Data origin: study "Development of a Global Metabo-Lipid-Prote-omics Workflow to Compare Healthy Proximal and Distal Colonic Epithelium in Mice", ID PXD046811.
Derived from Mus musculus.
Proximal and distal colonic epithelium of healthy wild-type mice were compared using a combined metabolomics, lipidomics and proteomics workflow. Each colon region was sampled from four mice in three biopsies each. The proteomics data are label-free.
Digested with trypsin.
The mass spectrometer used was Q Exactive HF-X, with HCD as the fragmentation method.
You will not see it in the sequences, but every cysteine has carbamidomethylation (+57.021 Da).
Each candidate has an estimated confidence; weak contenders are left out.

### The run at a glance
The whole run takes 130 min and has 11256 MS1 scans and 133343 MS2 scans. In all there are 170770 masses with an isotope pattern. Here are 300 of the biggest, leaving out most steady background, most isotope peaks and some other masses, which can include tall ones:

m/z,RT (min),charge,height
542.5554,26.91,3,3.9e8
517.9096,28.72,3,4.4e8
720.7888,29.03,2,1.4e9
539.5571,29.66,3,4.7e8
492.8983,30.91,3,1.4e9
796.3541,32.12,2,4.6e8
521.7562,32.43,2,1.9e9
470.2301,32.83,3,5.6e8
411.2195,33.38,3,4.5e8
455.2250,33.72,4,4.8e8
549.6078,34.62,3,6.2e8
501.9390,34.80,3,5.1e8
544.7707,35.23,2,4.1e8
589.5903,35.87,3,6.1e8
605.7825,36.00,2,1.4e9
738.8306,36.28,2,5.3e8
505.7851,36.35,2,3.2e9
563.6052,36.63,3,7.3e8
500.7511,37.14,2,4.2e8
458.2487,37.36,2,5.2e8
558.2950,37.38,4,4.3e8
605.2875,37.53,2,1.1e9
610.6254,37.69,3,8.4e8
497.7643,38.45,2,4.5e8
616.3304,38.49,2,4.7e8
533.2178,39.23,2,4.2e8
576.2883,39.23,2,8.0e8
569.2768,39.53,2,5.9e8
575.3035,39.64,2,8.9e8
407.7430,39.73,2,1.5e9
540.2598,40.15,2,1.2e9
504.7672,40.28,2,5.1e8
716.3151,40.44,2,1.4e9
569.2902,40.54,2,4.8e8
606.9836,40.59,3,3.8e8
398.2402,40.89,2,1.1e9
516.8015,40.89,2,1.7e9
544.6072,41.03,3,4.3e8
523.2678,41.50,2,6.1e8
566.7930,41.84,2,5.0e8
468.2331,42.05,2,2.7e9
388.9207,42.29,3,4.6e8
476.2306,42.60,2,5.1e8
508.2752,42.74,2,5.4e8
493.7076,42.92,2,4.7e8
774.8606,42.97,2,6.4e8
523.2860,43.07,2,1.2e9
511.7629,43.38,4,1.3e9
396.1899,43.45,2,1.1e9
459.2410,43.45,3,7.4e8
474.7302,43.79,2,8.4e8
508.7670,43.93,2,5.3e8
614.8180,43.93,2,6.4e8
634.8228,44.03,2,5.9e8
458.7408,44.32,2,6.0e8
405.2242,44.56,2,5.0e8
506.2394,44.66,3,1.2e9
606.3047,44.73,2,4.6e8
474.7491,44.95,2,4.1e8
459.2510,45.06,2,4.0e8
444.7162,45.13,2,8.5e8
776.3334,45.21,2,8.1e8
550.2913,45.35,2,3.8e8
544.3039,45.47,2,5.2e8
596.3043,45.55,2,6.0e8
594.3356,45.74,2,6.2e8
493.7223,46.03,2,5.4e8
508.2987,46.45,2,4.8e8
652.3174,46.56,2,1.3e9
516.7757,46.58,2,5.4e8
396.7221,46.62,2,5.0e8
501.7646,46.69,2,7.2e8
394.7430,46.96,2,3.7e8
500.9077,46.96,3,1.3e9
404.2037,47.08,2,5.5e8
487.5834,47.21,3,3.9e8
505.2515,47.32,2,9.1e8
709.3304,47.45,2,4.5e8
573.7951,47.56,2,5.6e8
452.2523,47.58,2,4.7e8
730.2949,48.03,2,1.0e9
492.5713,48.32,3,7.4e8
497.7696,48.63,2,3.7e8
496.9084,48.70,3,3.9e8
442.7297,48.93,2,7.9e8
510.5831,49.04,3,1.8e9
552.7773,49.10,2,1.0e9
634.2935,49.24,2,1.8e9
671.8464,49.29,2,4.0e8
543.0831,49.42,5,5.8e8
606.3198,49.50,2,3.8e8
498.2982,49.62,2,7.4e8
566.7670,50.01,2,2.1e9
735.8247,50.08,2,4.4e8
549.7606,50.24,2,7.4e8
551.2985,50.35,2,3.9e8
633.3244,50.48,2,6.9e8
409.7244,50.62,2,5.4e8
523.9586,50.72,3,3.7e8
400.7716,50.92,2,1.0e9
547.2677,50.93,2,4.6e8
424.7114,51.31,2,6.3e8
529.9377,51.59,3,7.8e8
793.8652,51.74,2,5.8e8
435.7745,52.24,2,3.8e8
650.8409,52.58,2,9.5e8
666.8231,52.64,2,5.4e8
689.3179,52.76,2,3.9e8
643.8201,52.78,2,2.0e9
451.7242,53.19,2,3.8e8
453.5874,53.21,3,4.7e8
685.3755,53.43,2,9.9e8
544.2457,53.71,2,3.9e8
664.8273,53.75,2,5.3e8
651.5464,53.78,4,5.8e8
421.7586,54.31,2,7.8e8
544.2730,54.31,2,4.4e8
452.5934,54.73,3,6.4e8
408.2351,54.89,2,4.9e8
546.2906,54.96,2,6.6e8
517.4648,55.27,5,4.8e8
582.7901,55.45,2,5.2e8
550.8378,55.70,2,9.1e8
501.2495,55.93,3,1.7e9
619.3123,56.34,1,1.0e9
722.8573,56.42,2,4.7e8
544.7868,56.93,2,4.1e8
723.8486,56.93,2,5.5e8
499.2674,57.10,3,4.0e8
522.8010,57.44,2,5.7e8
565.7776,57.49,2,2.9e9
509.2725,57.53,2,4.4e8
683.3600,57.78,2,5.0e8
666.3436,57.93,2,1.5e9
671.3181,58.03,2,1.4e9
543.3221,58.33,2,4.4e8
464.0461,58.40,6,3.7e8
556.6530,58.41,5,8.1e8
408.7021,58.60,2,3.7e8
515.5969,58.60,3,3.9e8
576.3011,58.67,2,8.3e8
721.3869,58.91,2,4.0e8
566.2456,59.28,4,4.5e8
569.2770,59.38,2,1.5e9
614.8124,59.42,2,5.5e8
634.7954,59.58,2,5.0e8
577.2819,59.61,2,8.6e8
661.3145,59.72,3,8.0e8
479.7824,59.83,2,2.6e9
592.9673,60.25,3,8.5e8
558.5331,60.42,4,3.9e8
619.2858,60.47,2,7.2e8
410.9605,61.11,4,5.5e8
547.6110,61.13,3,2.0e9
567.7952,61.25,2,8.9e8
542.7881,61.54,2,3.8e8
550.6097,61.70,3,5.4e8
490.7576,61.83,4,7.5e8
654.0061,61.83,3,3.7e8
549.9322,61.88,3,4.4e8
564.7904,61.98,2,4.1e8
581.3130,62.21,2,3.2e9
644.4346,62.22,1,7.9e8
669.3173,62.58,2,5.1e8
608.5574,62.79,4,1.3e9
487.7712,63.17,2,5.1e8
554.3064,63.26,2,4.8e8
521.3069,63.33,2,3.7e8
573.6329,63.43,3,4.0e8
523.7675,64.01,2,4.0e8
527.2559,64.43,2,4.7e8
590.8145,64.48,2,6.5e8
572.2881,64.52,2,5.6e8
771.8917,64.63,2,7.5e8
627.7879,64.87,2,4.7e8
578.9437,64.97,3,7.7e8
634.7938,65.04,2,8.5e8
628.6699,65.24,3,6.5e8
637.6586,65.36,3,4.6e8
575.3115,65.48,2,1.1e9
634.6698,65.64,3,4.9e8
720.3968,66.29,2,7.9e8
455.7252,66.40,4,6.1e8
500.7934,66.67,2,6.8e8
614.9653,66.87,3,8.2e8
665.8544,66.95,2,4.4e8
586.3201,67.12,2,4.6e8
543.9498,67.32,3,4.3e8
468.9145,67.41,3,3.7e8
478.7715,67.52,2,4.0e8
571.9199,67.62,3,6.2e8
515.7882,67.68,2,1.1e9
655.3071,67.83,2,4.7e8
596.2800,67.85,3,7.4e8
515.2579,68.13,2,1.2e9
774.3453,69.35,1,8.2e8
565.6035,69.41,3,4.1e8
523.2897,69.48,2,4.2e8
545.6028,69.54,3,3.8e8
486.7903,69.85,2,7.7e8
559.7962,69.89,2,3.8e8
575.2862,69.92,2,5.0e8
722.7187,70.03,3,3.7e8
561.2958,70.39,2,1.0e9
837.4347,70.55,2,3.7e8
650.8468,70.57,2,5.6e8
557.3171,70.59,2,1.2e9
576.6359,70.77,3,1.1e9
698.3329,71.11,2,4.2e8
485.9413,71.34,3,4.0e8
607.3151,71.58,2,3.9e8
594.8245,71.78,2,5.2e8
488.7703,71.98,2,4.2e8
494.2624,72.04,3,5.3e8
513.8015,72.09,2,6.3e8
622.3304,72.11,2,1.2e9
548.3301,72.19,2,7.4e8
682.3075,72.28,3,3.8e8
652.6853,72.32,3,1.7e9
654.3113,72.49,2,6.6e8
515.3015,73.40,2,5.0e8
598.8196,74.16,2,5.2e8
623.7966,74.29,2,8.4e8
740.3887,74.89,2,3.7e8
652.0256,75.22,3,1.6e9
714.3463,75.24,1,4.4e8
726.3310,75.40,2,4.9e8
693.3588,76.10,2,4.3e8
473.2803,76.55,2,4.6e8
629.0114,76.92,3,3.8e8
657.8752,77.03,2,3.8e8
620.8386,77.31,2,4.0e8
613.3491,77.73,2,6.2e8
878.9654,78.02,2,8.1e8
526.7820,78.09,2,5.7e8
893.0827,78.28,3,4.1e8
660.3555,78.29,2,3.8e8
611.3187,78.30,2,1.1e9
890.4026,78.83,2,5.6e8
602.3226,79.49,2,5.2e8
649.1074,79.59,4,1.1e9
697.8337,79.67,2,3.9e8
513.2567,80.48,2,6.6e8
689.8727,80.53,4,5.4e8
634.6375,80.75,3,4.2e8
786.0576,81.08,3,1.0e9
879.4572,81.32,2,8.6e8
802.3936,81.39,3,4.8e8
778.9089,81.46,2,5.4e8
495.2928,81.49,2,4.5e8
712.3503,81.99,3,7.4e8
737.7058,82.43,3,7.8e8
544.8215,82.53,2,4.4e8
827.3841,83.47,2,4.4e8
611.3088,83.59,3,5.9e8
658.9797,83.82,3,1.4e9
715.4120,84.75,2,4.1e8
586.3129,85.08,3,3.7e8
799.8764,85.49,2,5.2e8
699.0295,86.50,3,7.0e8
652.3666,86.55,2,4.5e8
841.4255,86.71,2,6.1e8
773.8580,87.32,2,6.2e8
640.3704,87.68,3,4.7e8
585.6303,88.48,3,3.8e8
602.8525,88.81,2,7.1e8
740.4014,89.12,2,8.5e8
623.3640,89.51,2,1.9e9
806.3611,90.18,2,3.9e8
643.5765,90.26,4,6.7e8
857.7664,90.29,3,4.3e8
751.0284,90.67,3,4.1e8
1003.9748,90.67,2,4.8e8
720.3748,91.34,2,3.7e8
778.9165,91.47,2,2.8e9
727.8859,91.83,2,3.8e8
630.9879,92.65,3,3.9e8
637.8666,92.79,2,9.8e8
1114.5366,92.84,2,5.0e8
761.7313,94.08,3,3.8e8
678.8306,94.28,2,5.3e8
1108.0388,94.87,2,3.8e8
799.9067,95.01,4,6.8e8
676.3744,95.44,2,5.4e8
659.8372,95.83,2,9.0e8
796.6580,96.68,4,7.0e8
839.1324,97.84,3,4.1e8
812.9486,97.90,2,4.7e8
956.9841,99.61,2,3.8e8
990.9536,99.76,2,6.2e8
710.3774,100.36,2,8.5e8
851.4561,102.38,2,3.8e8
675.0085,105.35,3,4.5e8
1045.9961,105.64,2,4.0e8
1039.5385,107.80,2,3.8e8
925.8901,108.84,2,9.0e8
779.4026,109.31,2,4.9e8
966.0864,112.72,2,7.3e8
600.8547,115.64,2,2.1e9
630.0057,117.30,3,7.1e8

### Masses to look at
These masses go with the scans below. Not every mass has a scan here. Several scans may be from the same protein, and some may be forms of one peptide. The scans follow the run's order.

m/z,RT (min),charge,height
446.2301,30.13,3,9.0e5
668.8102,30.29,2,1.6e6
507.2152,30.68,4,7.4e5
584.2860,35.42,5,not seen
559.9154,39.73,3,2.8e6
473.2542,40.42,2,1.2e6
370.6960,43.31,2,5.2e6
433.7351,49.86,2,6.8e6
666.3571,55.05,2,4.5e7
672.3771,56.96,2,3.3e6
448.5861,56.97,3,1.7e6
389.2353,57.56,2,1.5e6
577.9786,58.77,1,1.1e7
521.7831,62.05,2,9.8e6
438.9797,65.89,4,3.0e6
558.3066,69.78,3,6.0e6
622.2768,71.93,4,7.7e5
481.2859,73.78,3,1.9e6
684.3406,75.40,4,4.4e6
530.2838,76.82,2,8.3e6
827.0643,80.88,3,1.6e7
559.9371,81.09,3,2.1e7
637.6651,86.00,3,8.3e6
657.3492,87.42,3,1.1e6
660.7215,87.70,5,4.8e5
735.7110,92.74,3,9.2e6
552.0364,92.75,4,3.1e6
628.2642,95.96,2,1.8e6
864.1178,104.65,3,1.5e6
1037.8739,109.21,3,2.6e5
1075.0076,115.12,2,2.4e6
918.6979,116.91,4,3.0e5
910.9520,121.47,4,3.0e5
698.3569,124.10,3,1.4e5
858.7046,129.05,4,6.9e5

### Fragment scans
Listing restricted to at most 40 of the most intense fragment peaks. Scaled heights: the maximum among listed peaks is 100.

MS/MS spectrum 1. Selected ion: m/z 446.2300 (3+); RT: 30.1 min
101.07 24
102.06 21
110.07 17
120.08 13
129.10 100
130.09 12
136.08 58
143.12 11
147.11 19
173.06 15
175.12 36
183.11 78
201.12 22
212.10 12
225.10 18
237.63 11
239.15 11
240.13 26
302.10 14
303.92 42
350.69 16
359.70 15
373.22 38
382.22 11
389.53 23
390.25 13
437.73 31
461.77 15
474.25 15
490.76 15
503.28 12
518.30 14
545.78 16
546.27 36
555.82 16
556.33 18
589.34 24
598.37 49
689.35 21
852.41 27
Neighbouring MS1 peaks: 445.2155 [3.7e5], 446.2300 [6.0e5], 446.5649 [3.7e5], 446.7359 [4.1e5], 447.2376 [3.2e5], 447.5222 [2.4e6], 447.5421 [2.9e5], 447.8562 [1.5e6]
Interpretation: EVQKYGEEQVK (95%)
Protein: F-BAR domain only protein 2 (Fcho2, Q3UQN2)
Peak identities: 129.10 -> y(1)-18 | 136.08 -> imm Y | 546.27 -> y(9)-17^2 | 852.41 -> y(7) | 101.07 -> imm Q | 201.12 -> a(2) | 689.35 -> y(6) | 102.06 -> a(1) | 147.11 -> y(1) | 545.78 -> y(9)-18^2 | 490.76 -> y(8)^2 | 130.09 -> y(1)-17 | 503.28 -> y(4)

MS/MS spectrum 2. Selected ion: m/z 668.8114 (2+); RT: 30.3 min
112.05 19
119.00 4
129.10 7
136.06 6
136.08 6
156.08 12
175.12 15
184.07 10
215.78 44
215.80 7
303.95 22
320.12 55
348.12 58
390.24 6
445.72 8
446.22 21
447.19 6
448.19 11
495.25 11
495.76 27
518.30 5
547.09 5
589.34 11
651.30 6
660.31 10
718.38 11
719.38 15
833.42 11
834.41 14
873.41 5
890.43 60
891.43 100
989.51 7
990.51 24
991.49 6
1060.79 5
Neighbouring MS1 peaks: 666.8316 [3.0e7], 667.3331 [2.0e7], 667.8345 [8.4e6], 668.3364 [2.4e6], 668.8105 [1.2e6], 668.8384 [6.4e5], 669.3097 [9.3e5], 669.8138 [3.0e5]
Interpretation: unassigned

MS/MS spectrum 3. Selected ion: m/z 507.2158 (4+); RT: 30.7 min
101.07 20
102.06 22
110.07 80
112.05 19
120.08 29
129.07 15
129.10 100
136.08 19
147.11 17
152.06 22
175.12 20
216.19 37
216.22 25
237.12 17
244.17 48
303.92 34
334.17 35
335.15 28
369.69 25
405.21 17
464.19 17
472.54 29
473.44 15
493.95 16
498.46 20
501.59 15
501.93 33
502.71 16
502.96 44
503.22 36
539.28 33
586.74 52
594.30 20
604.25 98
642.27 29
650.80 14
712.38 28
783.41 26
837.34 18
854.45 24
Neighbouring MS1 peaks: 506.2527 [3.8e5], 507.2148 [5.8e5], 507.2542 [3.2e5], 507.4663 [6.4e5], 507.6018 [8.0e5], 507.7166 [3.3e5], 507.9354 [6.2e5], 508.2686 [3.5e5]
Interpretation: TNHEEDKMRYEEECR (99%)
Protein: Nexilin (Nexn, Q7TPW1)
Peak identities: 604.25 -> y(13)^3 | 110.07 -> imm H | 586.74 -> y(8)^2 | 502.96 -> prec-17^4 | 642.27 -> y(14)^3 | 472.54 -> y(10)^3 | 335.15 -> y(2) | 102.06 -> imm E | 175.12 -> y(1) | 136.08 -> imm Y | 837.34 -> y(12)^2 | 464.19 -> y(3) | 502.71 -> prec-18^4 | 650.80 -> y(9)^2
Further peaks fit a co-eluting peptide: KCLHQAASMIHPK [z=3] - 147.11 -> y(1) | 244.17 -> y(2) | 539.28 -> b(4) | 712.38 -> y(6) | 783.41 -> y(7) | 854.45 -> y(8)

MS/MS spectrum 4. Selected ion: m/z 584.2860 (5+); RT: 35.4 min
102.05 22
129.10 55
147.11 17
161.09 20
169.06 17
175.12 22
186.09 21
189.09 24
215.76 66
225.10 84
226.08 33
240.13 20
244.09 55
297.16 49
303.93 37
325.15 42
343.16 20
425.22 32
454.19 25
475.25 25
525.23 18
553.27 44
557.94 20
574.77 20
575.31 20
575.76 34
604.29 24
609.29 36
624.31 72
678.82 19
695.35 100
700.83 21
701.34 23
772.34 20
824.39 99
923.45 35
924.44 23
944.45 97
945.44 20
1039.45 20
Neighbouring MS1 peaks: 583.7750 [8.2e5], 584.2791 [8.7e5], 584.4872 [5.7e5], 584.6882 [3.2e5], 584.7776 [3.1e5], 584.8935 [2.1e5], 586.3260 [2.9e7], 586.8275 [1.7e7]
Interpretation: TSLARPVAEKEEGEKESEAGNTEEAQK (60%)
Protein: Protein FAM114A2 (Fam114a2, Q8VE88), if the peptide is right
Peak identities: 129.10 -> y(1)-18 | 475.25 -> y(4) | 604.29 -> y(5) | 189.09 -> b(2) | 924.44 -> b(26)^3 | 102.05 -> imm E | 161.09 -> a(2) | 147.11 -> y(1)

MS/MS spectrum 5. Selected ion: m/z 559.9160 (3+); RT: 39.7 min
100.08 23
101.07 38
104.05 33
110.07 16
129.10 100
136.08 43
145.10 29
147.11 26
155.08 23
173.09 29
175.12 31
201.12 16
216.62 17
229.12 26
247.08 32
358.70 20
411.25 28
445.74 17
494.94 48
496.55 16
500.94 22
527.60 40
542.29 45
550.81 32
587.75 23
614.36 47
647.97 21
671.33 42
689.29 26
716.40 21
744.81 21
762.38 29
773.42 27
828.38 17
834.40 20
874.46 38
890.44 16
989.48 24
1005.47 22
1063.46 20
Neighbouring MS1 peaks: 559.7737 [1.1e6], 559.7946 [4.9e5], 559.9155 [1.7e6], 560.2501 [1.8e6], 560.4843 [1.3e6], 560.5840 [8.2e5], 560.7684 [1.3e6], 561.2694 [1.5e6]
Interpretation: ATQGEQDNYEMHVR (99%)
Protein: Mediator of RNA polymerase II transcription subunit 22 (Med22, Q62276)
Peak identities: 542.29 -> y(4) | 136.08 -> imm Y | 671.33 -> y(5) | 101.07 -> imm Q | 104.05 -> imm M | 175.12 -> y(1) | 173.09 -> b(2) | 145.10 -> a(2) | 411.25 -> y(3) | 689.29 -> y(11)^2 | 155.08 -> b(2)-18 | 587.75 -> y(9)-17^2 | 744.81 -> y(12)-17^2 | 1063.46 -> y(8) | 834.40 -> y(6) | 110.07 -> imm H

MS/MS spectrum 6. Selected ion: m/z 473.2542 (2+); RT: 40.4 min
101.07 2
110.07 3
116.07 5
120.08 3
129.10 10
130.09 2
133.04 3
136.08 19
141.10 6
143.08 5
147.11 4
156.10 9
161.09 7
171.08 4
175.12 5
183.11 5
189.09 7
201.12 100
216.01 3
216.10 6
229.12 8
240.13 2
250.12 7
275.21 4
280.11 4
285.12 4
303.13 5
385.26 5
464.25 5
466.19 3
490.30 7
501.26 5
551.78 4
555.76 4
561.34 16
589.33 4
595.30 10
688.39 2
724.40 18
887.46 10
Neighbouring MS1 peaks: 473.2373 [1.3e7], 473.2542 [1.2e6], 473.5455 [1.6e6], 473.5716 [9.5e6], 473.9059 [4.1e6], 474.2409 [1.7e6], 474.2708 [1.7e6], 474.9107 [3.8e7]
Interpretation: QEVTALER (80%); alternatively EQTSPQKK (5%)
The evidence is split between these peptides.
Protein: Protein FAM114A2 (Fam114a2, Q8VE88), if the peptide is right
Peak identities for the leading candidate: 464.25 -> prec-18^2 | 175.12 -> y(1) | 589.33 -> y(5) | 688.39 -> y(6) | 101.07 -> a(1)
Further peaks fit a co-eluting peptide: DISTNYYASQKK [z=3] - 147.11 -> y(1) | 229.12 -> b(2) | 275.21 -> y(2) | 490.30 -> y(4) | 561.34 -> y(5) | 724.40 -> y(6) | 887.46 -> y(7)

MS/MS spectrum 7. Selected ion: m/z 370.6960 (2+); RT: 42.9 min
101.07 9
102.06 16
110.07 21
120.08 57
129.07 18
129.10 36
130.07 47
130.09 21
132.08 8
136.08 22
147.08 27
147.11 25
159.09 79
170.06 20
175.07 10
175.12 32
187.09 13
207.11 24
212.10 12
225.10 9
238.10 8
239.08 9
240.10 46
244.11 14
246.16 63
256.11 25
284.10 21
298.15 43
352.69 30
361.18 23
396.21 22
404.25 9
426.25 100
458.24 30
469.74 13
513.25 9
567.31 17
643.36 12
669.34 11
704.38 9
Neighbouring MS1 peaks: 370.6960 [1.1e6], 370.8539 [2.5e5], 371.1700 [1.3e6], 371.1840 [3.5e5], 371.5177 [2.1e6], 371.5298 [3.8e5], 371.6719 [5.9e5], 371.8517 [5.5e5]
Interpretation: AGWGPPR (90%)
Protein: Branched-chain-amino-acid aminotransferase, mitochondrial (Bcat2, O35855)
Peak identities: 426.25 -> y(4) | 159.09 -> imm W | 298.15 -> y(5)-17^2 | 175.12 -> y(1) | 129.07 -> b(2) | 669.34 -> y(6) | 101.07 -> a(2)

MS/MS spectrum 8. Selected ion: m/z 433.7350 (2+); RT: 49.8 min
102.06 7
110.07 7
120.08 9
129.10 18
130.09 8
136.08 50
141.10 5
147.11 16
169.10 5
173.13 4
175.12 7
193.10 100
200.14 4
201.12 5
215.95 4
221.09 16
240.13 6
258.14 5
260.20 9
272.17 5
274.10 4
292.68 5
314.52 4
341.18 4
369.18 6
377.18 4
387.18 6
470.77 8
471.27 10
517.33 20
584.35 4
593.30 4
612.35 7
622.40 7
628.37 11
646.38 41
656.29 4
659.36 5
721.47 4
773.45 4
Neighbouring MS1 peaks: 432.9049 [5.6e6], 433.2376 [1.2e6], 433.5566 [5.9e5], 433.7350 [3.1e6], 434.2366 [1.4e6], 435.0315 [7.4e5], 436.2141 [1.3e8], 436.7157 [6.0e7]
Interpretation: GYEGSLIK (99%)
Protein: RNA-binding protein with multiple splicing (Rbpms, Q9WVB0) (or a close relative)
Peak identities: 193.10 -> a(2) | 136.08 -> imm Y | 646.38 -> y(6) | 517.33 -> y(5) | 129.10 -> y(1)-18 | 147.11 -> y(1) | 221.09 -> b(2) | 628.37 -> y(6)-18 | 260.20 -> y(2) | 130.09 -> y(1)-17 | 102.06 -> imm E | 240.13 -> int. GSL-18 | 201.12 -> int. SL | 258.14 -> int. GSL | 173.13 -> int. SL-28 | 274.10 -> int. EGS

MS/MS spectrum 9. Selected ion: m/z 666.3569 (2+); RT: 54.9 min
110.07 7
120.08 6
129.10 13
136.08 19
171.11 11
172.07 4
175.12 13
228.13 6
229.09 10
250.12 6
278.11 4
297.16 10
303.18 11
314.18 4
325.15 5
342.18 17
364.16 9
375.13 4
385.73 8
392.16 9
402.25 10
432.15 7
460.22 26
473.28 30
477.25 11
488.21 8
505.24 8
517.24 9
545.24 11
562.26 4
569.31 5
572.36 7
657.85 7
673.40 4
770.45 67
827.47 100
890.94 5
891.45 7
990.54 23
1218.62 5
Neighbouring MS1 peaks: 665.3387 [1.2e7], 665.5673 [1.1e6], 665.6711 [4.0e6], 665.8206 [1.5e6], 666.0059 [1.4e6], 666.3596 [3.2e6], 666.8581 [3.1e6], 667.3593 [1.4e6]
Interpretation: LGGNYGPTVAVQR (99%)
Protein: Branched-chain-amino-acid aminotransferase, mitochondrial (Bcat2, O35855)
Peak identities: 827.47 -> y(8) | 770.45 -> y(7) | 473.28 -> y(4) | 990.54 -> y(9) | 136.08 -> imm Y | 342.18 -> b(4) | 175.12 -> y(1) | 477.25 -> a(5) | 171.11 -> b(2) | 545.24 -> b(6)-17 | 303.18 -> y(2) | 402.25 -> y(3) | 229.09 -> int. GGN | 392.16 -> int. GGNY | 385.73 -> y(7)^2 | 505.24 -> b(5) | 488.21 -> b(5)-17 | 657.85 -> prec-17^2 | 572.36 -> y(5) | 228.13 -> b(3) | 250.12 -> int. NY-28 | 1218.62 -> y(12) | 325.15 -> b(4)-17 | 314.18 -> a(4) | 673.40 -> y(6) | 172.07 -> int. GN | 278.11 -> int. NY | 562.26 -> b(6)

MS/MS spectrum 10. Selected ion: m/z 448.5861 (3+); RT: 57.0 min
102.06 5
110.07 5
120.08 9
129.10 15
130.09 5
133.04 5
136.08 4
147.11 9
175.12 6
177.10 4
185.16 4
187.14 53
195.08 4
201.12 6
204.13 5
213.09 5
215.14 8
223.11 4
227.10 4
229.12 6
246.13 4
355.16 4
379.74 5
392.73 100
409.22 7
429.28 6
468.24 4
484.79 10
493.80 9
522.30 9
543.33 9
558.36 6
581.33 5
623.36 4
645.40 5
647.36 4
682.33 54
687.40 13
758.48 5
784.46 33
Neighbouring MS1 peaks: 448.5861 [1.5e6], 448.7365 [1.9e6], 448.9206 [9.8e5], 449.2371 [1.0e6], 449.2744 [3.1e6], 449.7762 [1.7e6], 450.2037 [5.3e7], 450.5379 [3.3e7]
Interpretation: EEVEVLKEQIK (90%)
Protein: TSC22 domain family protein 1 (Tsc22d1, P62500) (or a close relative)
Peak identities: 129.10 -> y(1)-18 | 484.79 -> y(8)-18^2 | 147.11 -> y(1) | 493.80 -> y(8)^2 | 543.33 -> y(9)^2 | 429.28 -> y(7)^2 | 645.40 -> y(5) | 758.48 -> y(6) | 130.09 -> y(1)-17 | 102.06 -> a(1) | 379.74 -> y(6)^2

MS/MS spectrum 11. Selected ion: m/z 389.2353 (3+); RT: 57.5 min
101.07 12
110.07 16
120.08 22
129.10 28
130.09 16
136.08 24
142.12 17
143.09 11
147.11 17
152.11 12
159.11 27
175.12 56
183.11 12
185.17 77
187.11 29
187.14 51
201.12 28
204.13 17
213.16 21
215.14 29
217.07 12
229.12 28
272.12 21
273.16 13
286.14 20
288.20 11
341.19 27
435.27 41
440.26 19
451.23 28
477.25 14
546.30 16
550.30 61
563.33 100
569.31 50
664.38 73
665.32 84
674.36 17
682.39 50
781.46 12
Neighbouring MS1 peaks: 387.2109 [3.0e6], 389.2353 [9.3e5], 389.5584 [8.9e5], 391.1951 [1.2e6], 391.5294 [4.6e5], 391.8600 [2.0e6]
Interpretation: not identified
Seems to contain ions of: VLGDVIEVHGK [z=3] - 147.11 -> y(1) | 204.13 -> y(2) | 213.16 -> b(2) | 341.19 -> y(3) | 440.26 -> y(4) | 569.31 -> y(5) | 682.39 -> y(6) | 781.46 -> y(7)

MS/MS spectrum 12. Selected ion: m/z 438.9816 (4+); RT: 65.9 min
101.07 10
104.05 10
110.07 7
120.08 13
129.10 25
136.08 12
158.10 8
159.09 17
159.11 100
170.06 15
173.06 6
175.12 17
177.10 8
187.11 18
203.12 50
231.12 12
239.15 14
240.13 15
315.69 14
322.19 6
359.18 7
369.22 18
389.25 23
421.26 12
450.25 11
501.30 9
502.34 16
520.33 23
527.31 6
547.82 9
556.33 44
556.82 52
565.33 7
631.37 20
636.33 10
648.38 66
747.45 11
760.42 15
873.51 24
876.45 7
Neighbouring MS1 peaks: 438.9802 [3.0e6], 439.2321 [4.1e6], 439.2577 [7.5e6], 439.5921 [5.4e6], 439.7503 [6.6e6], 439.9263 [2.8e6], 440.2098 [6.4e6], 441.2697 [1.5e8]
Interpretation: WYASLQKPSWHPPR (60%)
Protein: Translocator protein (Tspo, P50637), if the peptide is right
Peak identities: 369.22 -> y(3) | 159.09 -> imm W | 175.12 -> y(1) | 136.08 -> imm Y | 101.07 -> imm Q | 876.45 -> y(7) | 110.07 -> imm H

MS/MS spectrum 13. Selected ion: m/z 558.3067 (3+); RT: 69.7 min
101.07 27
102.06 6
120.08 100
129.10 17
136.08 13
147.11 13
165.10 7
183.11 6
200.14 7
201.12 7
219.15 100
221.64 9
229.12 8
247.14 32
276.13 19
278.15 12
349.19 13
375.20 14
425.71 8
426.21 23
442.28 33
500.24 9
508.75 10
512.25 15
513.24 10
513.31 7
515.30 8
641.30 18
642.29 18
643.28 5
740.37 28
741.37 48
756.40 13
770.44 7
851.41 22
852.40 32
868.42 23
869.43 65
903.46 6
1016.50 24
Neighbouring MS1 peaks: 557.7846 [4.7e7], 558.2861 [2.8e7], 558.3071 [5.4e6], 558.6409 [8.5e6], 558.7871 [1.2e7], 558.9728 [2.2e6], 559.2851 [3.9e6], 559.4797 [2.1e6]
Interpretation: AKLTEQVFNEAPGIR (90%)
Protein: Alanine aminotransferase 1 (Gpt, Q8QZR5)
Peak identities: 120.08 -> imm F | 442.28 -> y(4) | 101.07 -> imm Q | 375.20 -> int. QVF | 756.40 -> y(7) | 221.64 -> y(4)^2 | 770.44 -> b(7) | 200.14 -> b(2) | 513.31 -> y(5) | 183.11 -> b(2)-17 | 903.46 -> y(8) | 102.06 -> imm E

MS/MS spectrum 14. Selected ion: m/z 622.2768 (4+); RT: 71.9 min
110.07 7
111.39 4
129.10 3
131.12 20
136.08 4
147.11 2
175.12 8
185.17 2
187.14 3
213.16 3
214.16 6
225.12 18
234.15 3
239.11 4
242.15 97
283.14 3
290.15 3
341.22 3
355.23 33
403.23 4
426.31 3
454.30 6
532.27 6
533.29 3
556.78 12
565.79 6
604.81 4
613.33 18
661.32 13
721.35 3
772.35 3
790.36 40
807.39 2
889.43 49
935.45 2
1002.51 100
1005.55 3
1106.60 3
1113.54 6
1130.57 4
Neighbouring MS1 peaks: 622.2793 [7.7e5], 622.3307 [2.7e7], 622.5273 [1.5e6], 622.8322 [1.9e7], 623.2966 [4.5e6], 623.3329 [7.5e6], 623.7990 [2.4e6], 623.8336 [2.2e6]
Interpretation: HFDCAYLYHNESEVGMGISEK (60%)
Protein: 1,5-anhydro-D-fructose reductase (Akr1e2, Q9DCT1), if the peptide is right
Peak identities: 790.36 -> y(14)^2 | 110.07 -> imm H | 136.08 -> imm Y | 129.10 -> y(1)-18 | 533.29 -> y(5) | 721.35 -> y(7) | 147.11 -> y(1)
Further peaks fit a co-eluting peptide: IQLVEEELDR [z=2] - 175.12 -> y(1) | 242.15 -> b(2) | 290.15 -> y(2) | 355.23 -> b(3) | 403.23 -> y(3) | 454.30 -> b(4) | 532.27 -> y(4) | 661.32 -> y(5) | 889.43 -> y(7) | 1002.51 -> y(8) | 1130.57 -> y(9)

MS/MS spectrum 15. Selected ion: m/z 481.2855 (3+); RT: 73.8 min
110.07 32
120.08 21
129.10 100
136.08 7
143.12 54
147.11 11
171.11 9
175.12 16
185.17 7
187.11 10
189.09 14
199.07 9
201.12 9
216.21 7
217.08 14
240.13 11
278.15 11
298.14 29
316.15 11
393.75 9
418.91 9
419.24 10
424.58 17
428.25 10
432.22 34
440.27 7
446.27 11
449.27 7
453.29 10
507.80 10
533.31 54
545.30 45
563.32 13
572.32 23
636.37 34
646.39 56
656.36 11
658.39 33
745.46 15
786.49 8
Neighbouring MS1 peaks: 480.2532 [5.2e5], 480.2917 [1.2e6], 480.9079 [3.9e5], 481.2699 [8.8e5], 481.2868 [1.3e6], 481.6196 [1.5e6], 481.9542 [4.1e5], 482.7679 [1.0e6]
Interpretation: GLKEVEKLIQER (99%)
Protein: Creatine kinase U-type, mitochondrial (Ckmt1, P30275)
Peak identities: 143.12 -> a(2) | 545.30 -> y(4) | 636.37 -> y(10)^2 | 432.22 -> y(3) | 658.39 -> y(5) | 572.32 -> y(9)^2 | 424.58 -> y(10)^3 | 175.12 -> y(1) | 563.32 -> y(9)-18^2 | 656.36 -> b(6) | 428.25 -> b(4) | 507.80 -> y(8)^2 | 393.75 -> y(6)^2 | 171.11 -> b(2) | 786.49 -> y(6) | 440.27 -> b(8)-18^2
Further peaks fit a co-eluting peptide: DTVLSALSR [z=2] - 217.08 -> b(2) | 316.15 -> b(3) | 446.27 -> y(4) | 533.31 -> y(5) | 646.39 -> y(6) | 745.46 -> y(7)

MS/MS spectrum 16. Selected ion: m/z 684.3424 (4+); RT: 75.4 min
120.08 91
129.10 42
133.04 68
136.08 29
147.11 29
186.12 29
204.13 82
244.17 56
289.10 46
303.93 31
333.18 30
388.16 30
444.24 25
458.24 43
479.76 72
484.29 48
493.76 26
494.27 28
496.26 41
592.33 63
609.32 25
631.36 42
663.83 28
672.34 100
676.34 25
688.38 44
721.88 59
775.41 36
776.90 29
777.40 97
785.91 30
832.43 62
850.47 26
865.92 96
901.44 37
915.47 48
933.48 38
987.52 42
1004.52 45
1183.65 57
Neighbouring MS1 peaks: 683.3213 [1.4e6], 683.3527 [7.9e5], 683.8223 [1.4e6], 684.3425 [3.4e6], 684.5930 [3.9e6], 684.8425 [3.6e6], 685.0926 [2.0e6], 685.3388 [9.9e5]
Interpretation: VREVFGSGTACQVCPVHQILYEGK (99%)
Protein: Branched-chain-amino-acid aminotransferase, mitochondrial (Bcat2, O35855)
Peak identities: 672.34 -> y(11)^2 | 777.40 -> y(13)-17^2 | 865.92 -> y(14)^2 | 120.08 -> b(2)-17^2 | 204.13 -> y(2) | 133.04 -> imm C(cam) | 592.33 -> y(10)^2 | 832.43 -> b(8) | 721.88 -> y(12)^2 | 1183.65 -> y(10) | 915.47 -> b(9)-18 | 484.29 -> b(4) | 289.10 -> int. CQ | 1004.52 -> b(10) | 688.38 -> b(6) | 458.24 -> b(9)-18^2 | 987.52 -> y(8) | 631.36 -> b(5) | 129.10 -> y(1)-18 | 933.48 -> b(9) | 901.44 -> y(15)^2 | 775.41 -> b(7) | 785.91 -> y(13)^2 | 333.18 -> y(3) | 388.16 -> int. CQV | 136.08 -> imm Y | 186.12 -> y(2)-18 | 776.90 -> y(13)-18^2 | 147.11 -> y(1) | 494.27 -> y(8)^2 | 663.83 -> y(11)-17^2 | 850.47 -> y(7) | 493.76 -> b(10)-18^2 | 609.32 -> y(5)

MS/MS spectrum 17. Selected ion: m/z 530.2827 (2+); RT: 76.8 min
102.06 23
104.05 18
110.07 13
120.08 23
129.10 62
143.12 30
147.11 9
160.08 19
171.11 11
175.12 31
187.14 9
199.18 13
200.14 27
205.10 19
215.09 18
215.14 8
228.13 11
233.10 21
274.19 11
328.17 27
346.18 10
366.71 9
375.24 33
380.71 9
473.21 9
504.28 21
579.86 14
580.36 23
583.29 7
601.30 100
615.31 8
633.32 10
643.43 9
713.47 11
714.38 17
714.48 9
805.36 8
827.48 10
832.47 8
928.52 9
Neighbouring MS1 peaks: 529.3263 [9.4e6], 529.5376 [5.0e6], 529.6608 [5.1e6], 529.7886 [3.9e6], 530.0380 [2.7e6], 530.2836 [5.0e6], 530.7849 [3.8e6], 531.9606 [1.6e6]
Interpretation: MTILPPMEK (99%)
Protein: Alanine aminotransferase 1 (Gpt, Q8QZR5)
Peak identities: 601.30 -> y(5) | 129.10 -> y(1)-18 | 328.17 -> b(3)-18 | 102.06 -> imm E | 233.10 -> b(2) | 205.10 -> a(2) | 104.05 -> imm M | 215.09 -> b(2)-18 | 714.38 -> y(6) | 827.48 -> y(7) | 346.18 -> b(3) | 147.11 -> y(1) | 928.52 -> y(8) | 583.29 -> y(5)-18

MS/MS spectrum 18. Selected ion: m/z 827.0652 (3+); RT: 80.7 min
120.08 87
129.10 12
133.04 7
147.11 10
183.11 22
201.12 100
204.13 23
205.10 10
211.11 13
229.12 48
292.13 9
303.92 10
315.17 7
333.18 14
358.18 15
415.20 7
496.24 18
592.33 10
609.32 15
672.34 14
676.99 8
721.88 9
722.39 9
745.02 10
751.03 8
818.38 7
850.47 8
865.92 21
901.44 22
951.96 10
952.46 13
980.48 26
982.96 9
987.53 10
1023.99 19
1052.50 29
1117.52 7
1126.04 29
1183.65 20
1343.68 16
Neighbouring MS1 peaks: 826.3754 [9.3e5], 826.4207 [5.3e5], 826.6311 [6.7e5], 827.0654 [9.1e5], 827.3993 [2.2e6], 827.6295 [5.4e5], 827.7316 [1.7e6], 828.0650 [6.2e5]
Relative to scan 16, the neutral mass is about 255.17 Da lighter. Recurring here: that scan's y(7), y(8), y(10), y(10)^2, y(11)^2, y(12)^2, y(14)^2 and y(15)^2. Moved by the same mass: that scan's b(4) to 229.12 (b(2) here).
Interpretation: EVFGSGTACQVCPVHQILYEGK (99%)
Protein: Branched-chain-amino-acid aminotransferase, mitochondrial (Bcat2, O35855)
Peak identities: 201.12 -> a(2) | 120.08 -> imm F | 229.12 -> b(2) | 1052.50 -> y(19)^2 | 1126.04 -> y(20)^2 | 980.48 -> y(17)^2 | 204.13 -> y(2) | 901.44 -> y(15)^2 | 865.92 -> y(14)^2 | 1183.65 -> y(10) | 1023.99 -> y(18)^2 | 496.24 -> y(4) | 1343.68 -> y(11) | 609.32 -> y(5) | 358.18 -> b(3)-18 | 333.18 -> y(3) | 672.34 -> y(11)^2 | 952.46 -> y(16)^2+i | 211.11 -> b(2)-18 | 129.10 -> y(1)-18 | 205.10 -> int. FG | 147.11 -> y(1) | 951.96 -> y(16)^2 | 592.33 -> y(10)^2 | 987.53 -> y(8) | 721.88 -> y(12)^2 | 292.13 -> int. FGS | 751.03 -> y(20)^3 | 850.47 -> y(7) | 133.04 -> imm C(cam) | 415.20 -> b(4)-18 | 315.17 -> y(3)-18 | 1117.52 -> y(20)-17^2

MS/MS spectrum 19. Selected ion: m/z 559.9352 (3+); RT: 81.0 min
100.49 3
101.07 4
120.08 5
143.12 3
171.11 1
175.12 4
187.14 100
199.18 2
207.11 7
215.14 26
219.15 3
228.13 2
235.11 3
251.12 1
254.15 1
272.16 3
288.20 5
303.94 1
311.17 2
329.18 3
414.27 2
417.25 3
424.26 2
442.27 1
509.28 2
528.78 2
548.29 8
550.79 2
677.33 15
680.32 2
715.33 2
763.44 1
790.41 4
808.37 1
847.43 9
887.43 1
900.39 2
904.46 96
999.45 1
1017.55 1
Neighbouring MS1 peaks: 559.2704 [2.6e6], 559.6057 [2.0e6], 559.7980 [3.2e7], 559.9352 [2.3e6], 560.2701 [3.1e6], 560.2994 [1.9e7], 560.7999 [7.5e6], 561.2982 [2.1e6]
Interpretation: SFLIW(diox)VNEEDHTR (40%)
Protein: Creatine kinase U-type, mitochondrial (Ckmt1, P30275), if the peptide is right
Peak identities: 120.08 -> imm F | 175.12 -> y(1) | 235.11 -> b(2) | 900.39 -> y(7) | 999.45 -> y(8)

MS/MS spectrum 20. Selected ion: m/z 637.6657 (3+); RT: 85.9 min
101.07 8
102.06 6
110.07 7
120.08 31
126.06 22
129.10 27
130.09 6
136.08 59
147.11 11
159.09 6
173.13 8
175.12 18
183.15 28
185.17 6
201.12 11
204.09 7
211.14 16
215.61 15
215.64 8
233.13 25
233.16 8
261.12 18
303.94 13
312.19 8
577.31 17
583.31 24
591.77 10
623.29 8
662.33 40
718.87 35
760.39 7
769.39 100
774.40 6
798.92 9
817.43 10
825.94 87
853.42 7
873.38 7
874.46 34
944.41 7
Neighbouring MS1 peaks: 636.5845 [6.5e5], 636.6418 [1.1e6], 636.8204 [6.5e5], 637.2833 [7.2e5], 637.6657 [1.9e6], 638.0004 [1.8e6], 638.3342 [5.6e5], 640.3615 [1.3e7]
Interpretation: YPLTISQMQIEEFRR (90%)
Protein: Carbonic anhydrase-related protein (Ca8, P28651)
Peak identities: 769.39 -> y(12)^2 | 825.94 -> y(13)^2 | 136.08 -> imm Y | 662.33 -> y(10)^2 | 718.87 -> y(11)^2 | 874.46 -> y(14)^2 | 120.08 -> imm F | 183.15 -> int. PL-28 | 233.13 -> a(2) | 583.31 -> y(14)^3 | 261.12 -> b(2) | 175.12 -> y(1) | 211.14 -> int. PL | 201.12 -> int. IS | 817.43 -> y(13)-17^2 | 173.13 -> int. IS-28 | 101.07 -> imm Q | 312.19 -> int. PLT | 760.39 -> y(12)-18^2 | 102.06 -> imm E

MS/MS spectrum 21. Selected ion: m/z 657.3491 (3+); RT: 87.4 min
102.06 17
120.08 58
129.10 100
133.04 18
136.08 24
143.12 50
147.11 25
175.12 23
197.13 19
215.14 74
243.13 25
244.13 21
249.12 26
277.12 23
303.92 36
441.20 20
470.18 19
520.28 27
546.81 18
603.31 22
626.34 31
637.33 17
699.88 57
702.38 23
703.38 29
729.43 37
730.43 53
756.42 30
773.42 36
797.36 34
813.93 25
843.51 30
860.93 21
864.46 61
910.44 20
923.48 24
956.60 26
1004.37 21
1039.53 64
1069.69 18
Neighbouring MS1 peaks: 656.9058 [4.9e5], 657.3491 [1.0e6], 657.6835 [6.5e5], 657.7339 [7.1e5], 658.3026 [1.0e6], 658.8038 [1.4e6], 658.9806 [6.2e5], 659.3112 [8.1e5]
Interpretation: EITDLFAQLHVSSRPEK (90%)
Protein: Protein FAM114A2 (Fam114a2, Q8VE88)
Peak identities: 129.10 -> y(1)-18 | 215.14 -> a(2) | 864.46 -> y(15)^2 | 120.08 -> imm F | 699.88 -> y(12)^2 | 626.34 -> y(11)^2 | 756.42 -> y(13)^2 | 703.38 -> y(6) | 147.11 -> y(1) | 243.13 -> b(2) | 813.93 -> y(14)^2 | 441.20 -> b(4)-18 | 102.06 -> a(1)

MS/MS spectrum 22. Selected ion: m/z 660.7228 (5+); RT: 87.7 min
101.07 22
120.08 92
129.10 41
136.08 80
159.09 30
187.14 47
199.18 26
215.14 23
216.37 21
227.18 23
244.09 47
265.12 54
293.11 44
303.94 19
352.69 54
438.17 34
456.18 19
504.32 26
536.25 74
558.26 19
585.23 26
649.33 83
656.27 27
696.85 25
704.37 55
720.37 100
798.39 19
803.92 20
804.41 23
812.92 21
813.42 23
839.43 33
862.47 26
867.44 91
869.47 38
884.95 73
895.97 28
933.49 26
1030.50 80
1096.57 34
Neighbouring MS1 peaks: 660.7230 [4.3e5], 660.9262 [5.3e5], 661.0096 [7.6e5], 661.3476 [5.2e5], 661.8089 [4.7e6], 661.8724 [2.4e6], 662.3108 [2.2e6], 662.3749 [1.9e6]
Interpretation: LCDKTTPTGWTLDQCIQTGVDNPGHPFIK (60%)
Protein: Creatine kinase U-type, mitochondrial (Ckmt1, P30275), if the peptide is right
Peak identities: 120.08 -> imm F | 129.10 -> y(1)-18 | 159.09 -> imm W | 504.32 -> y(4) | 696.85 -> y(13)-17^2 | 101.07 -> imm Q | 798.39 -> b(7)-18

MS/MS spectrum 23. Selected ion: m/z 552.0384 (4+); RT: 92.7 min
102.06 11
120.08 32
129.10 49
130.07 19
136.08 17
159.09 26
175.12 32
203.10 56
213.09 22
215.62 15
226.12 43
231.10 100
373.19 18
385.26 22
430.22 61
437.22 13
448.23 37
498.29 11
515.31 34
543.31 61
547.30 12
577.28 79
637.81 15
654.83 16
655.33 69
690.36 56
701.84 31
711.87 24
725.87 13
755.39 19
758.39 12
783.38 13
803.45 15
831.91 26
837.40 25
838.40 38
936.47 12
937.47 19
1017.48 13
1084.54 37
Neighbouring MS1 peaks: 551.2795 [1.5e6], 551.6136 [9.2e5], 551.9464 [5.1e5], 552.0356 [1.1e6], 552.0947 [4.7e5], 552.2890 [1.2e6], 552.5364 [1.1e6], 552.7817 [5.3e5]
Interpretation: RLCLPDFDKQELLECIR (90%)
Protein: Branched-chain-amino-acid aminotransferase, mitochondrial (Bcat2, O35855)
Peak identities: 577.28 -> y(4) | 430.22 -> b(3) | 543.31 -> b(4) | 690.36 -> y(5) | 448.23 -> y(3) | 515.31 -> a(4) | 120.08 -> imm F | 175.12 -> y(1) | 701.84 -> b(11)^2 | 831.91 -> y(13)^2 | 213.09 -> int. PD | 755.39 -> b(6) | 215.62 -> b(3)^2 | 1017.48 -> b(8) | 783.38 -> y(12)^2 | 725.87 -> y(11)^2 | 758.39 -> b(12)^2 | 102.06 -> imm E

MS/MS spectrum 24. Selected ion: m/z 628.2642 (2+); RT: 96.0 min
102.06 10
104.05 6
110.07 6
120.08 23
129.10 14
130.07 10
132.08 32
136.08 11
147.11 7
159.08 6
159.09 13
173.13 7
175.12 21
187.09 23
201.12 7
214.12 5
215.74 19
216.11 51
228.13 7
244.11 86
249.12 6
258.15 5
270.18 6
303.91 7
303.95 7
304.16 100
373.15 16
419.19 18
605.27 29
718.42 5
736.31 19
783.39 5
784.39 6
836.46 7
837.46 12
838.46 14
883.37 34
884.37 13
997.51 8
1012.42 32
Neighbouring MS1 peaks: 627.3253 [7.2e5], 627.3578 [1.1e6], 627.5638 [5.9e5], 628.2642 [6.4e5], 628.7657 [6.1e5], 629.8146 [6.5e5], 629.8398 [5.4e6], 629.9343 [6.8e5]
Interpretation: GWEFMWN(deam)ER (99%)
Protein: Creatine kinase U-type, mitochondrial (Ckmt1, P30275) (or a close relative)
Peak identities: 304.16 -> y(2) | 244.11 -> b(2) | 216.11 -> a(2) | 883.37 -> y(6) | 1012.42 -> y(7) | 605.27 -> y(4) | 120.08 -> imm F | 175.12 -> y(1) | 736.31 -> y(5) | 419.19 -> y(3) | 373.15 -> b(3) | 159.09 -> imm W | 102.06 -> imm E | 104.05 -> imm M

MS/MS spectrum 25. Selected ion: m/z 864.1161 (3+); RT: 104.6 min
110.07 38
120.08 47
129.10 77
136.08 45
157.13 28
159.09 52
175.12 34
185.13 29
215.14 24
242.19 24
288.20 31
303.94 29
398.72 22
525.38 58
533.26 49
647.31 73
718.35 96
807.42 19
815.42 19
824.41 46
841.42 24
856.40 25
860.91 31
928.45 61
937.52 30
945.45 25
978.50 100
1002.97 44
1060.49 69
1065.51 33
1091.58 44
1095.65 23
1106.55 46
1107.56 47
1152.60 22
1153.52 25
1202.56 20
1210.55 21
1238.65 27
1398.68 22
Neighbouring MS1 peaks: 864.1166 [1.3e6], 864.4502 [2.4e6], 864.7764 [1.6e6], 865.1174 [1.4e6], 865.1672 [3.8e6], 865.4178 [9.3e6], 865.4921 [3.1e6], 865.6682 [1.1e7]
Interpretation: AILKVPEDPTQCFLLFANQTER (90%)
Protein: NADH-cytochrome b5 reductase 1 (Cyb5r1, Q9DB73)
Peak identities: 978.50 -> y(8) | 718.35 -> y(6) | 647.31 -> y(5) | 525.38 -> b(5) | 120.08 -> imm F | 1091.58 -> y(9) | 175.12 -> y(1) | 185.13 -> b(2) | 157.13 -> a(2) | 1238.65 -> y(10) | 1398.68 -> y(11)

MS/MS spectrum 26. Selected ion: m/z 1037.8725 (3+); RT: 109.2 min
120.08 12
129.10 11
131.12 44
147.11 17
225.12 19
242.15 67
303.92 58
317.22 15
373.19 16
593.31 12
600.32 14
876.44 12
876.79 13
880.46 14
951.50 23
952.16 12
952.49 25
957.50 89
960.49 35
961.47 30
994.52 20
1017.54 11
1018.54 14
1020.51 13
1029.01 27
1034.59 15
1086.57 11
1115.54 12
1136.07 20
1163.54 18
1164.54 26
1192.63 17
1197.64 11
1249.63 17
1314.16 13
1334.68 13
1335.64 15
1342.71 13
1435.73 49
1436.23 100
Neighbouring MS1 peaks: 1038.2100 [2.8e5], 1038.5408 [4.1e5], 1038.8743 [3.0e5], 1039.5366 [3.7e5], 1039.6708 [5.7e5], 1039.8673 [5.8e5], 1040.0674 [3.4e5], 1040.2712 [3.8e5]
Interpretation: IQPFQNLTLHPACSGLHYSLQLFEGLK (90%)
Protein: Branched-chain-amino-acid aminotransferase, mitochondrial (Bcat2, O35855)
Peak identities: 1436.23 -> y(25)^2+i | 242.15 -> b(2) | 1435.73 -> y(25)^2 | 960.49 -> y(17)^2 | 1029.01 -> y(18)^2 | 951.50 -> y(17)-18^2 | 1136.07 -> y(20)^2 | 225.12 -> b(2)-17 | 1192.63 -> b(10) | 1249.63 -> y(22)^2 | 147.11 -> y(1) | 373.19 -> int. QPF | 1034.59 -> y(9) | 317.22 -> y(3) | 600.32 -> int. PFQNL | 880.46 -> b(16)-18^2 | 1342.71 -> b(12)-18 | 1020.51 -> y(18)-17^2 | 120.08 -> imm F | 876.44 -> y(15)^2 | 129.10 -> y(1)-18 | 1197.64 -> y(10) | 1017.54 -> y(9)-17

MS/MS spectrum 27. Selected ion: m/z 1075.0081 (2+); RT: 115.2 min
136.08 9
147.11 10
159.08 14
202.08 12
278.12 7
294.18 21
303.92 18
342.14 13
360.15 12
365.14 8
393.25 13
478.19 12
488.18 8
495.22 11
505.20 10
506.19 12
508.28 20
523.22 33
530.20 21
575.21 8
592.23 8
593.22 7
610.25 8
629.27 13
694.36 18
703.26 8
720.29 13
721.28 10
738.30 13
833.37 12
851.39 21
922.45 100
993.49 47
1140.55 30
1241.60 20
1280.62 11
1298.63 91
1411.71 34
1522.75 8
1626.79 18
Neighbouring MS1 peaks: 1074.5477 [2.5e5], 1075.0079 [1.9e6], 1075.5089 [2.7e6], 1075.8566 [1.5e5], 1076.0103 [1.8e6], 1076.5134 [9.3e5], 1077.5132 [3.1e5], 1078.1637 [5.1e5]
Interpretation: SASNYSQLGTFAPMWDVFK (99%)
Protein: F-BAR domain only protein 2 (Fcho2, Q3UQN2)
Peak identities: 922.45 -> y(7) | 1298.63 -> y(11) | 993.49 -> y(8) | 1411.71 -> y(12) | 523.22 -> b(5) | 1140.55 -> y(9) | 851.39 -> b(8) | 530.20 -> int. PMWD | 294.18 -> y(2) | 508.28 -> y(4) | 1241.60 -> y(10) | 694.36 -> y(5) | 1626.79 -> y(14) | 159.08 -> b(2) | 738.30 -> b(7) | 629.27 -> int. PMWDV | 342.14 -> b(4)-18 | 720.29 -> b(7)-18 | 393.25 -> y(3) | 360.15 -> b(4) | 506.19 -> b(5)-17 | 202.08 -> int. SN | 833.37 -> b(8)-18 | 495.22 -> a(5) | 1280.62 -> y(11)-18 | 505.20 -> b(5)-18 | 147.11 -> y(1) | 721.28 -> b(7)-17 | 136.08 -> imm Y | 365.14 -> int. SNY | 1522.75 -> y(13)-17 | 592.23 -> b(6)-18 | 610.25 -> b(6) | 278.12 -> int. NY | 593.22 -> b(6)-17

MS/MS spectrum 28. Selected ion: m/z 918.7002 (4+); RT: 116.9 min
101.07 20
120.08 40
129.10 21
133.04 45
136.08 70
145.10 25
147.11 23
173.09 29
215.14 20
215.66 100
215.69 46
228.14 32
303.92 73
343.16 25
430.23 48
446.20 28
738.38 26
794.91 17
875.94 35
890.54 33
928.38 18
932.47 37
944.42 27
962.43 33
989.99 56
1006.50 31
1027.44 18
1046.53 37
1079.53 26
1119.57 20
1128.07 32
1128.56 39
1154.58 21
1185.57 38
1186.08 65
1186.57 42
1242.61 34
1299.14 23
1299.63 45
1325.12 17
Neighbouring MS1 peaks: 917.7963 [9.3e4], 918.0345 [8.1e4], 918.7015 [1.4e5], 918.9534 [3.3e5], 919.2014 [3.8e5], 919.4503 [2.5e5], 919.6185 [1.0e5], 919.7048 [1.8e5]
Interpretation: TACTNTLEALNLDYLDLYLIHW(diox)PM(ox)GFKPGEK (25%); alternatively TACTNTLEALNLDYLDLYLIHW(diox)P(ox)MGFKPGEK (10%)
The doubt is over which residue is modified.
Protein: 1,5-anhydro-D-fructose reductase (Akr1e2, Q9DCT1), if the peptide is right
Peak identities for the leading candidate: 136.08 -> imm Y | 989.99 -> y(16)^2 | 430.23 -> y(4) | 133.04 -> imm C(cam) | 1299.63 -> y(21)^2+i | 120.08 -> imm F | 1185.57 -> y(19)^2 | 932.47 -> y(15)^2 | 1046.53 -> y(17)^2 | 875.94 -> y(14)^2 | 962.43 -> b(9) | 1128.07 -> y(18)^2 | 228.14 -> int. LN | 1006.50 -> y(9) | 173.09 -> b(2) | 944.42 -> b(9)-18 | 145.10 -> a(2) | 343.16 -> int. NLD | 147.11 -> y(1) | 1299.14 -> y(21)^2 | 129.10 -> y(1)-18 | 1119.57 -> y(18)-17^2 | 215.14 -> int. TL | 1325.12 -> b(22)-17^2

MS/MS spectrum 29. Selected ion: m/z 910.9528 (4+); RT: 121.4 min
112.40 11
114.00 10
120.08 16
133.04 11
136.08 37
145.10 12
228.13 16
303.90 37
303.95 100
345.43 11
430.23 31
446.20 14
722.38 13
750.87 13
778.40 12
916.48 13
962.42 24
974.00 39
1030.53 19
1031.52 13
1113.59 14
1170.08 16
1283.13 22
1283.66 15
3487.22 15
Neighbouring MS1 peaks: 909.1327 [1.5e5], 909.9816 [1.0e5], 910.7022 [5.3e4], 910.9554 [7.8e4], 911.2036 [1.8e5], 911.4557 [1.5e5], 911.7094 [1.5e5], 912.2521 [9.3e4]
Interpretation: TACTNTLEALNLDYLDLYLIHWPM(ox)GFKPGEK as its M+1 isotope (60%); alternatively TACTNTLEALNLDYLDLYLIHWP(ox)MGFKPGEK as its M+1 isotope (20%); alternatively TACTNTLEALNLDYLDLYLIHWPMGFKP(ox)GEK as its M+1 isotope (5%)
The doubt is over which residue is modified.
Protein: 1,5-anhydro-D-fructose reductase (Akr1e2, Q9DCT1)
Peak identities for the leading candidate: 974.00 -> y(16)^2 | 136.08 -> imm Y | 430.23 -> y(4) | 962.42 -> b(9) | 1283.13 -> y(21)^2 | 1030.53 -> y(17)^2 | 228.13 -> int. LN | 120.08 -> imm F | 916.48 -> y(15)^2 | 1031.52 -> y(26)^3 | 778.40 -> y(13)^2 | 145.10 -> a(2) | 133.04 -> imm C(cam)

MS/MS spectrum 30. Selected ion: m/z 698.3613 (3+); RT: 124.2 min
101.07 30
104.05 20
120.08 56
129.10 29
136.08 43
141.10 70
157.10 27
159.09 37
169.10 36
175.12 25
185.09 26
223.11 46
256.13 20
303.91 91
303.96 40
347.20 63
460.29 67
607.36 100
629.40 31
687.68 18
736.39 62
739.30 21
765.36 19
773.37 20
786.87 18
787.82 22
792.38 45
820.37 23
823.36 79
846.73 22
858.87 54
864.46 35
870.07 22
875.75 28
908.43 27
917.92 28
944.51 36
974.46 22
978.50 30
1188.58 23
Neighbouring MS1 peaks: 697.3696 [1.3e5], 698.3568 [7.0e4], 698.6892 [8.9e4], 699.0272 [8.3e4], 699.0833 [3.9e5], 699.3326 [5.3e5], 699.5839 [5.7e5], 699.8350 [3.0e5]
Interpretation: no reliable match

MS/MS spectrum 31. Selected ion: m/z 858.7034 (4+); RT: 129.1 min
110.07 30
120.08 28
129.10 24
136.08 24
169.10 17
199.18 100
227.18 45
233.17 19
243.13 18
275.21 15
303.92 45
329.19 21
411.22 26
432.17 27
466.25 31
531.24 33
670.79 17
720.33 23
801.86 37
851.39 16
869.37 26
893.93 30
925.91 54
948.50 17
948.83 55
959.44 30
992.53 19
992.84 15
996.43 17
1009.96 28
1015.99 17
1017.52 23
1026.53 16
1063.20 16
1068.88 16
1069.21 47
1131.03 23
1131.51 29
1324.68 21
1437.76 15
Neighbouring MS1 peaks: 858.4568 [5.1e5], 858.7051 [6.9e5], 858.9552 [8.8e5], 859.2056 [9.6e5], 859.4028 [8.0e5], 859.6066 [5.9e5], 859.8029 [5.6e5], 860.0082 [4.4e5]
Interpretation: IIETMPMTEKVEELLHVIGPFYEIVEDKK as its M+1 isotope (60%)
Protein: Acyl-CoA-binding domain-containing protein 5 (Acbd5, Q5XG73), if the peptide is right
Peak identities: 199.18 -> a(2) | 948.83 -> y(24)^3+i | 1069.21 -> y(27)^3+i | 227.18 -> b(2) | 110.07 -> imm H | 120.08 -> imm F | 129.10 -> y(1)-18 | 136.08 -> imm Y | 1324.68 -> y(11) | 948.50 -> y(24)^3 | 1068.88 -> y(27)^3 | 1437.76 -> y(12) | 275.21 -> y(2)

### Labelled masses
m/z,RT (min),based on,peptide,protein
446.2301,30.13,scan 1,EVQKYGEEQVK,Fcho2
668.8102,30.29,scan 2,not assigned,-
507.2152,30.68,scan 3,TNHEEDKMRYEEECR,Nexn
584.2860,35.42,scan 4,TSLARPVAEKEEGEKESEAGNTEEAQK (uncertain),"Fam114a2, if the peptide is right"
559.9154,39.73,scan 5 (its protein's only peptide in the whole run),ATQGEQDNYEMHVR,Med22 (rests on one peptide)
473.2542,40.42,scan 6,QEVTALER (uncertain),"Fam114a2, if the peptide is right"
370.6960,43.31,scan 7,AGWGPPR,Bcat2
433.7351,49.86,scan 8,GYEGSLIK,Rbpms (or a close relative)
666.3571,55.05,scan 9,LGGNYGPTVAVQR,Bcat2
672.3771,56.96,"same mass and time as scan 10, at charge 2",EEVEVLKEQIK,Tsc22d1 (or a close relative)
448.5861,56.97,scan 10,EEVEVLKEQIK,Tsc22d1 (or a close relative)
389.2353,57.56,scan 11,not assigned,-
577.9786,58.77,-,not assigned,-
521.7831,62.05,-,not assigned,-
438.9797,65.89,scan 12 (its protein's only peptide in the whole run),WYASLQKPSWHPPR (uncertain),"Tspo, if the peptide is right (rests on one peptide)"
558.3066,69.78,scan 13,AKLTEQVFNEAPGIR,Gpt
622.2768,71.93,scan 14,HFDCAYLYHNESEVGMGISEK (uncertain),"Akr1e2, if the peptide is right"
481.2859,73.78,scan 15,GLKEVEKLIQER,Ckmt1
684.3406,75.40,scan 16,VREVFGSGTACQVCPVHQILYEGK,Bcat2
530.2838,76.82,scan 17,MTILPPMEK,Gpt
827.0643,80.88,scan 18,EVFGSGTACQVCPVHQILYEGK,Bcat2
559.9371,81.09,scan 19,SFLIW(diox)VNEEDHTR (only a guess),"Ckmt1, if the peptide is right"
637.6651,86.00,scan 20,YPLTISQMQIEEFRR,Ca8
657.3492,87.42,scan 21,EITDLFAQLHVSSRPEK,Fam114a2
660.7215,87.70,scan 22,LCDKTTPTGWTLDQCIQTGVDNPGHPFIK (uncertain),"Ckmt1, if the peptide is right"
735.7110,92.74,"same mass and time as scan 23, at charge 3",RLCLPDFDKQELLECIR,Bcat2
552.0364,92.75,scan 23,RLCLPDFDKQELLECIR,Bcat2
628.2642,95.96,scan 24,GWEFMWN(deam)ER,Ckmt1 (or a close relative)
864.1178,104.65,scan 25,AILKVPEDPTQCFLLFANQTER,Cyb5r1
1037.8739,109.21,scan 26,IQPFQNLTLHPACSGLHYSLQLFEGLK,Bcat2
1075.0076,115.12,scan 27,SASNYSQLGTFAPMWDVFK,Fcho2
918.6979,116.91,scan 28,TACTNTLEALNLDYLDLYLIHW(diox)PM(ox)GFKPGEK (only a guess),"Akr1e2, if the peptide is right"
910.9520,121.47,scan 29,TACTNTLEALNLDYLDLYLIHWPM(ox)GFKPGEK as its M+1 isotope (site uncertain),Akr1e2
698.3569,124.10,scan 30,not assigned,-
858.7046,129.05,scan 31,IIETMPMTEKVEELLHVIGPFYEIVEDKK as its M+1 isotope (uncertain),"Acbd5, if the peptide is right"

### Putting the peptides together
- Scans 1 and 27: 2 peptides of F-BAR domain only protein 2 (Fcho2, Q3UQN2). These scans cover residues 59-77 and 100-110 of its 809 residues.
- Scans 7, 9, 16, 18, 23 and 26: 6 peptides of Branched-chain-amino-acid aminotransferase, mitochondrial (Bcat2, O35855). These scans cover residues 74-107, 134-150, 231-243 and 333-356 of its 393 residues.
- Scans 13 and 17: 2 peptides of Alanine aminotransferase 1 (Gpt, Q8QZR5). These scans cover residues 390-404 and 468-476 of its 496 residues.
- Scans 15 and 24: 2 peptides of Creatine kinase U-type, mitochondrial (Ckmt1, P30275). These scans cover residues 290-310 of its 418 residues. 1 of the peptides could also come from a close relative. Scans 19 and 22 may belong here too.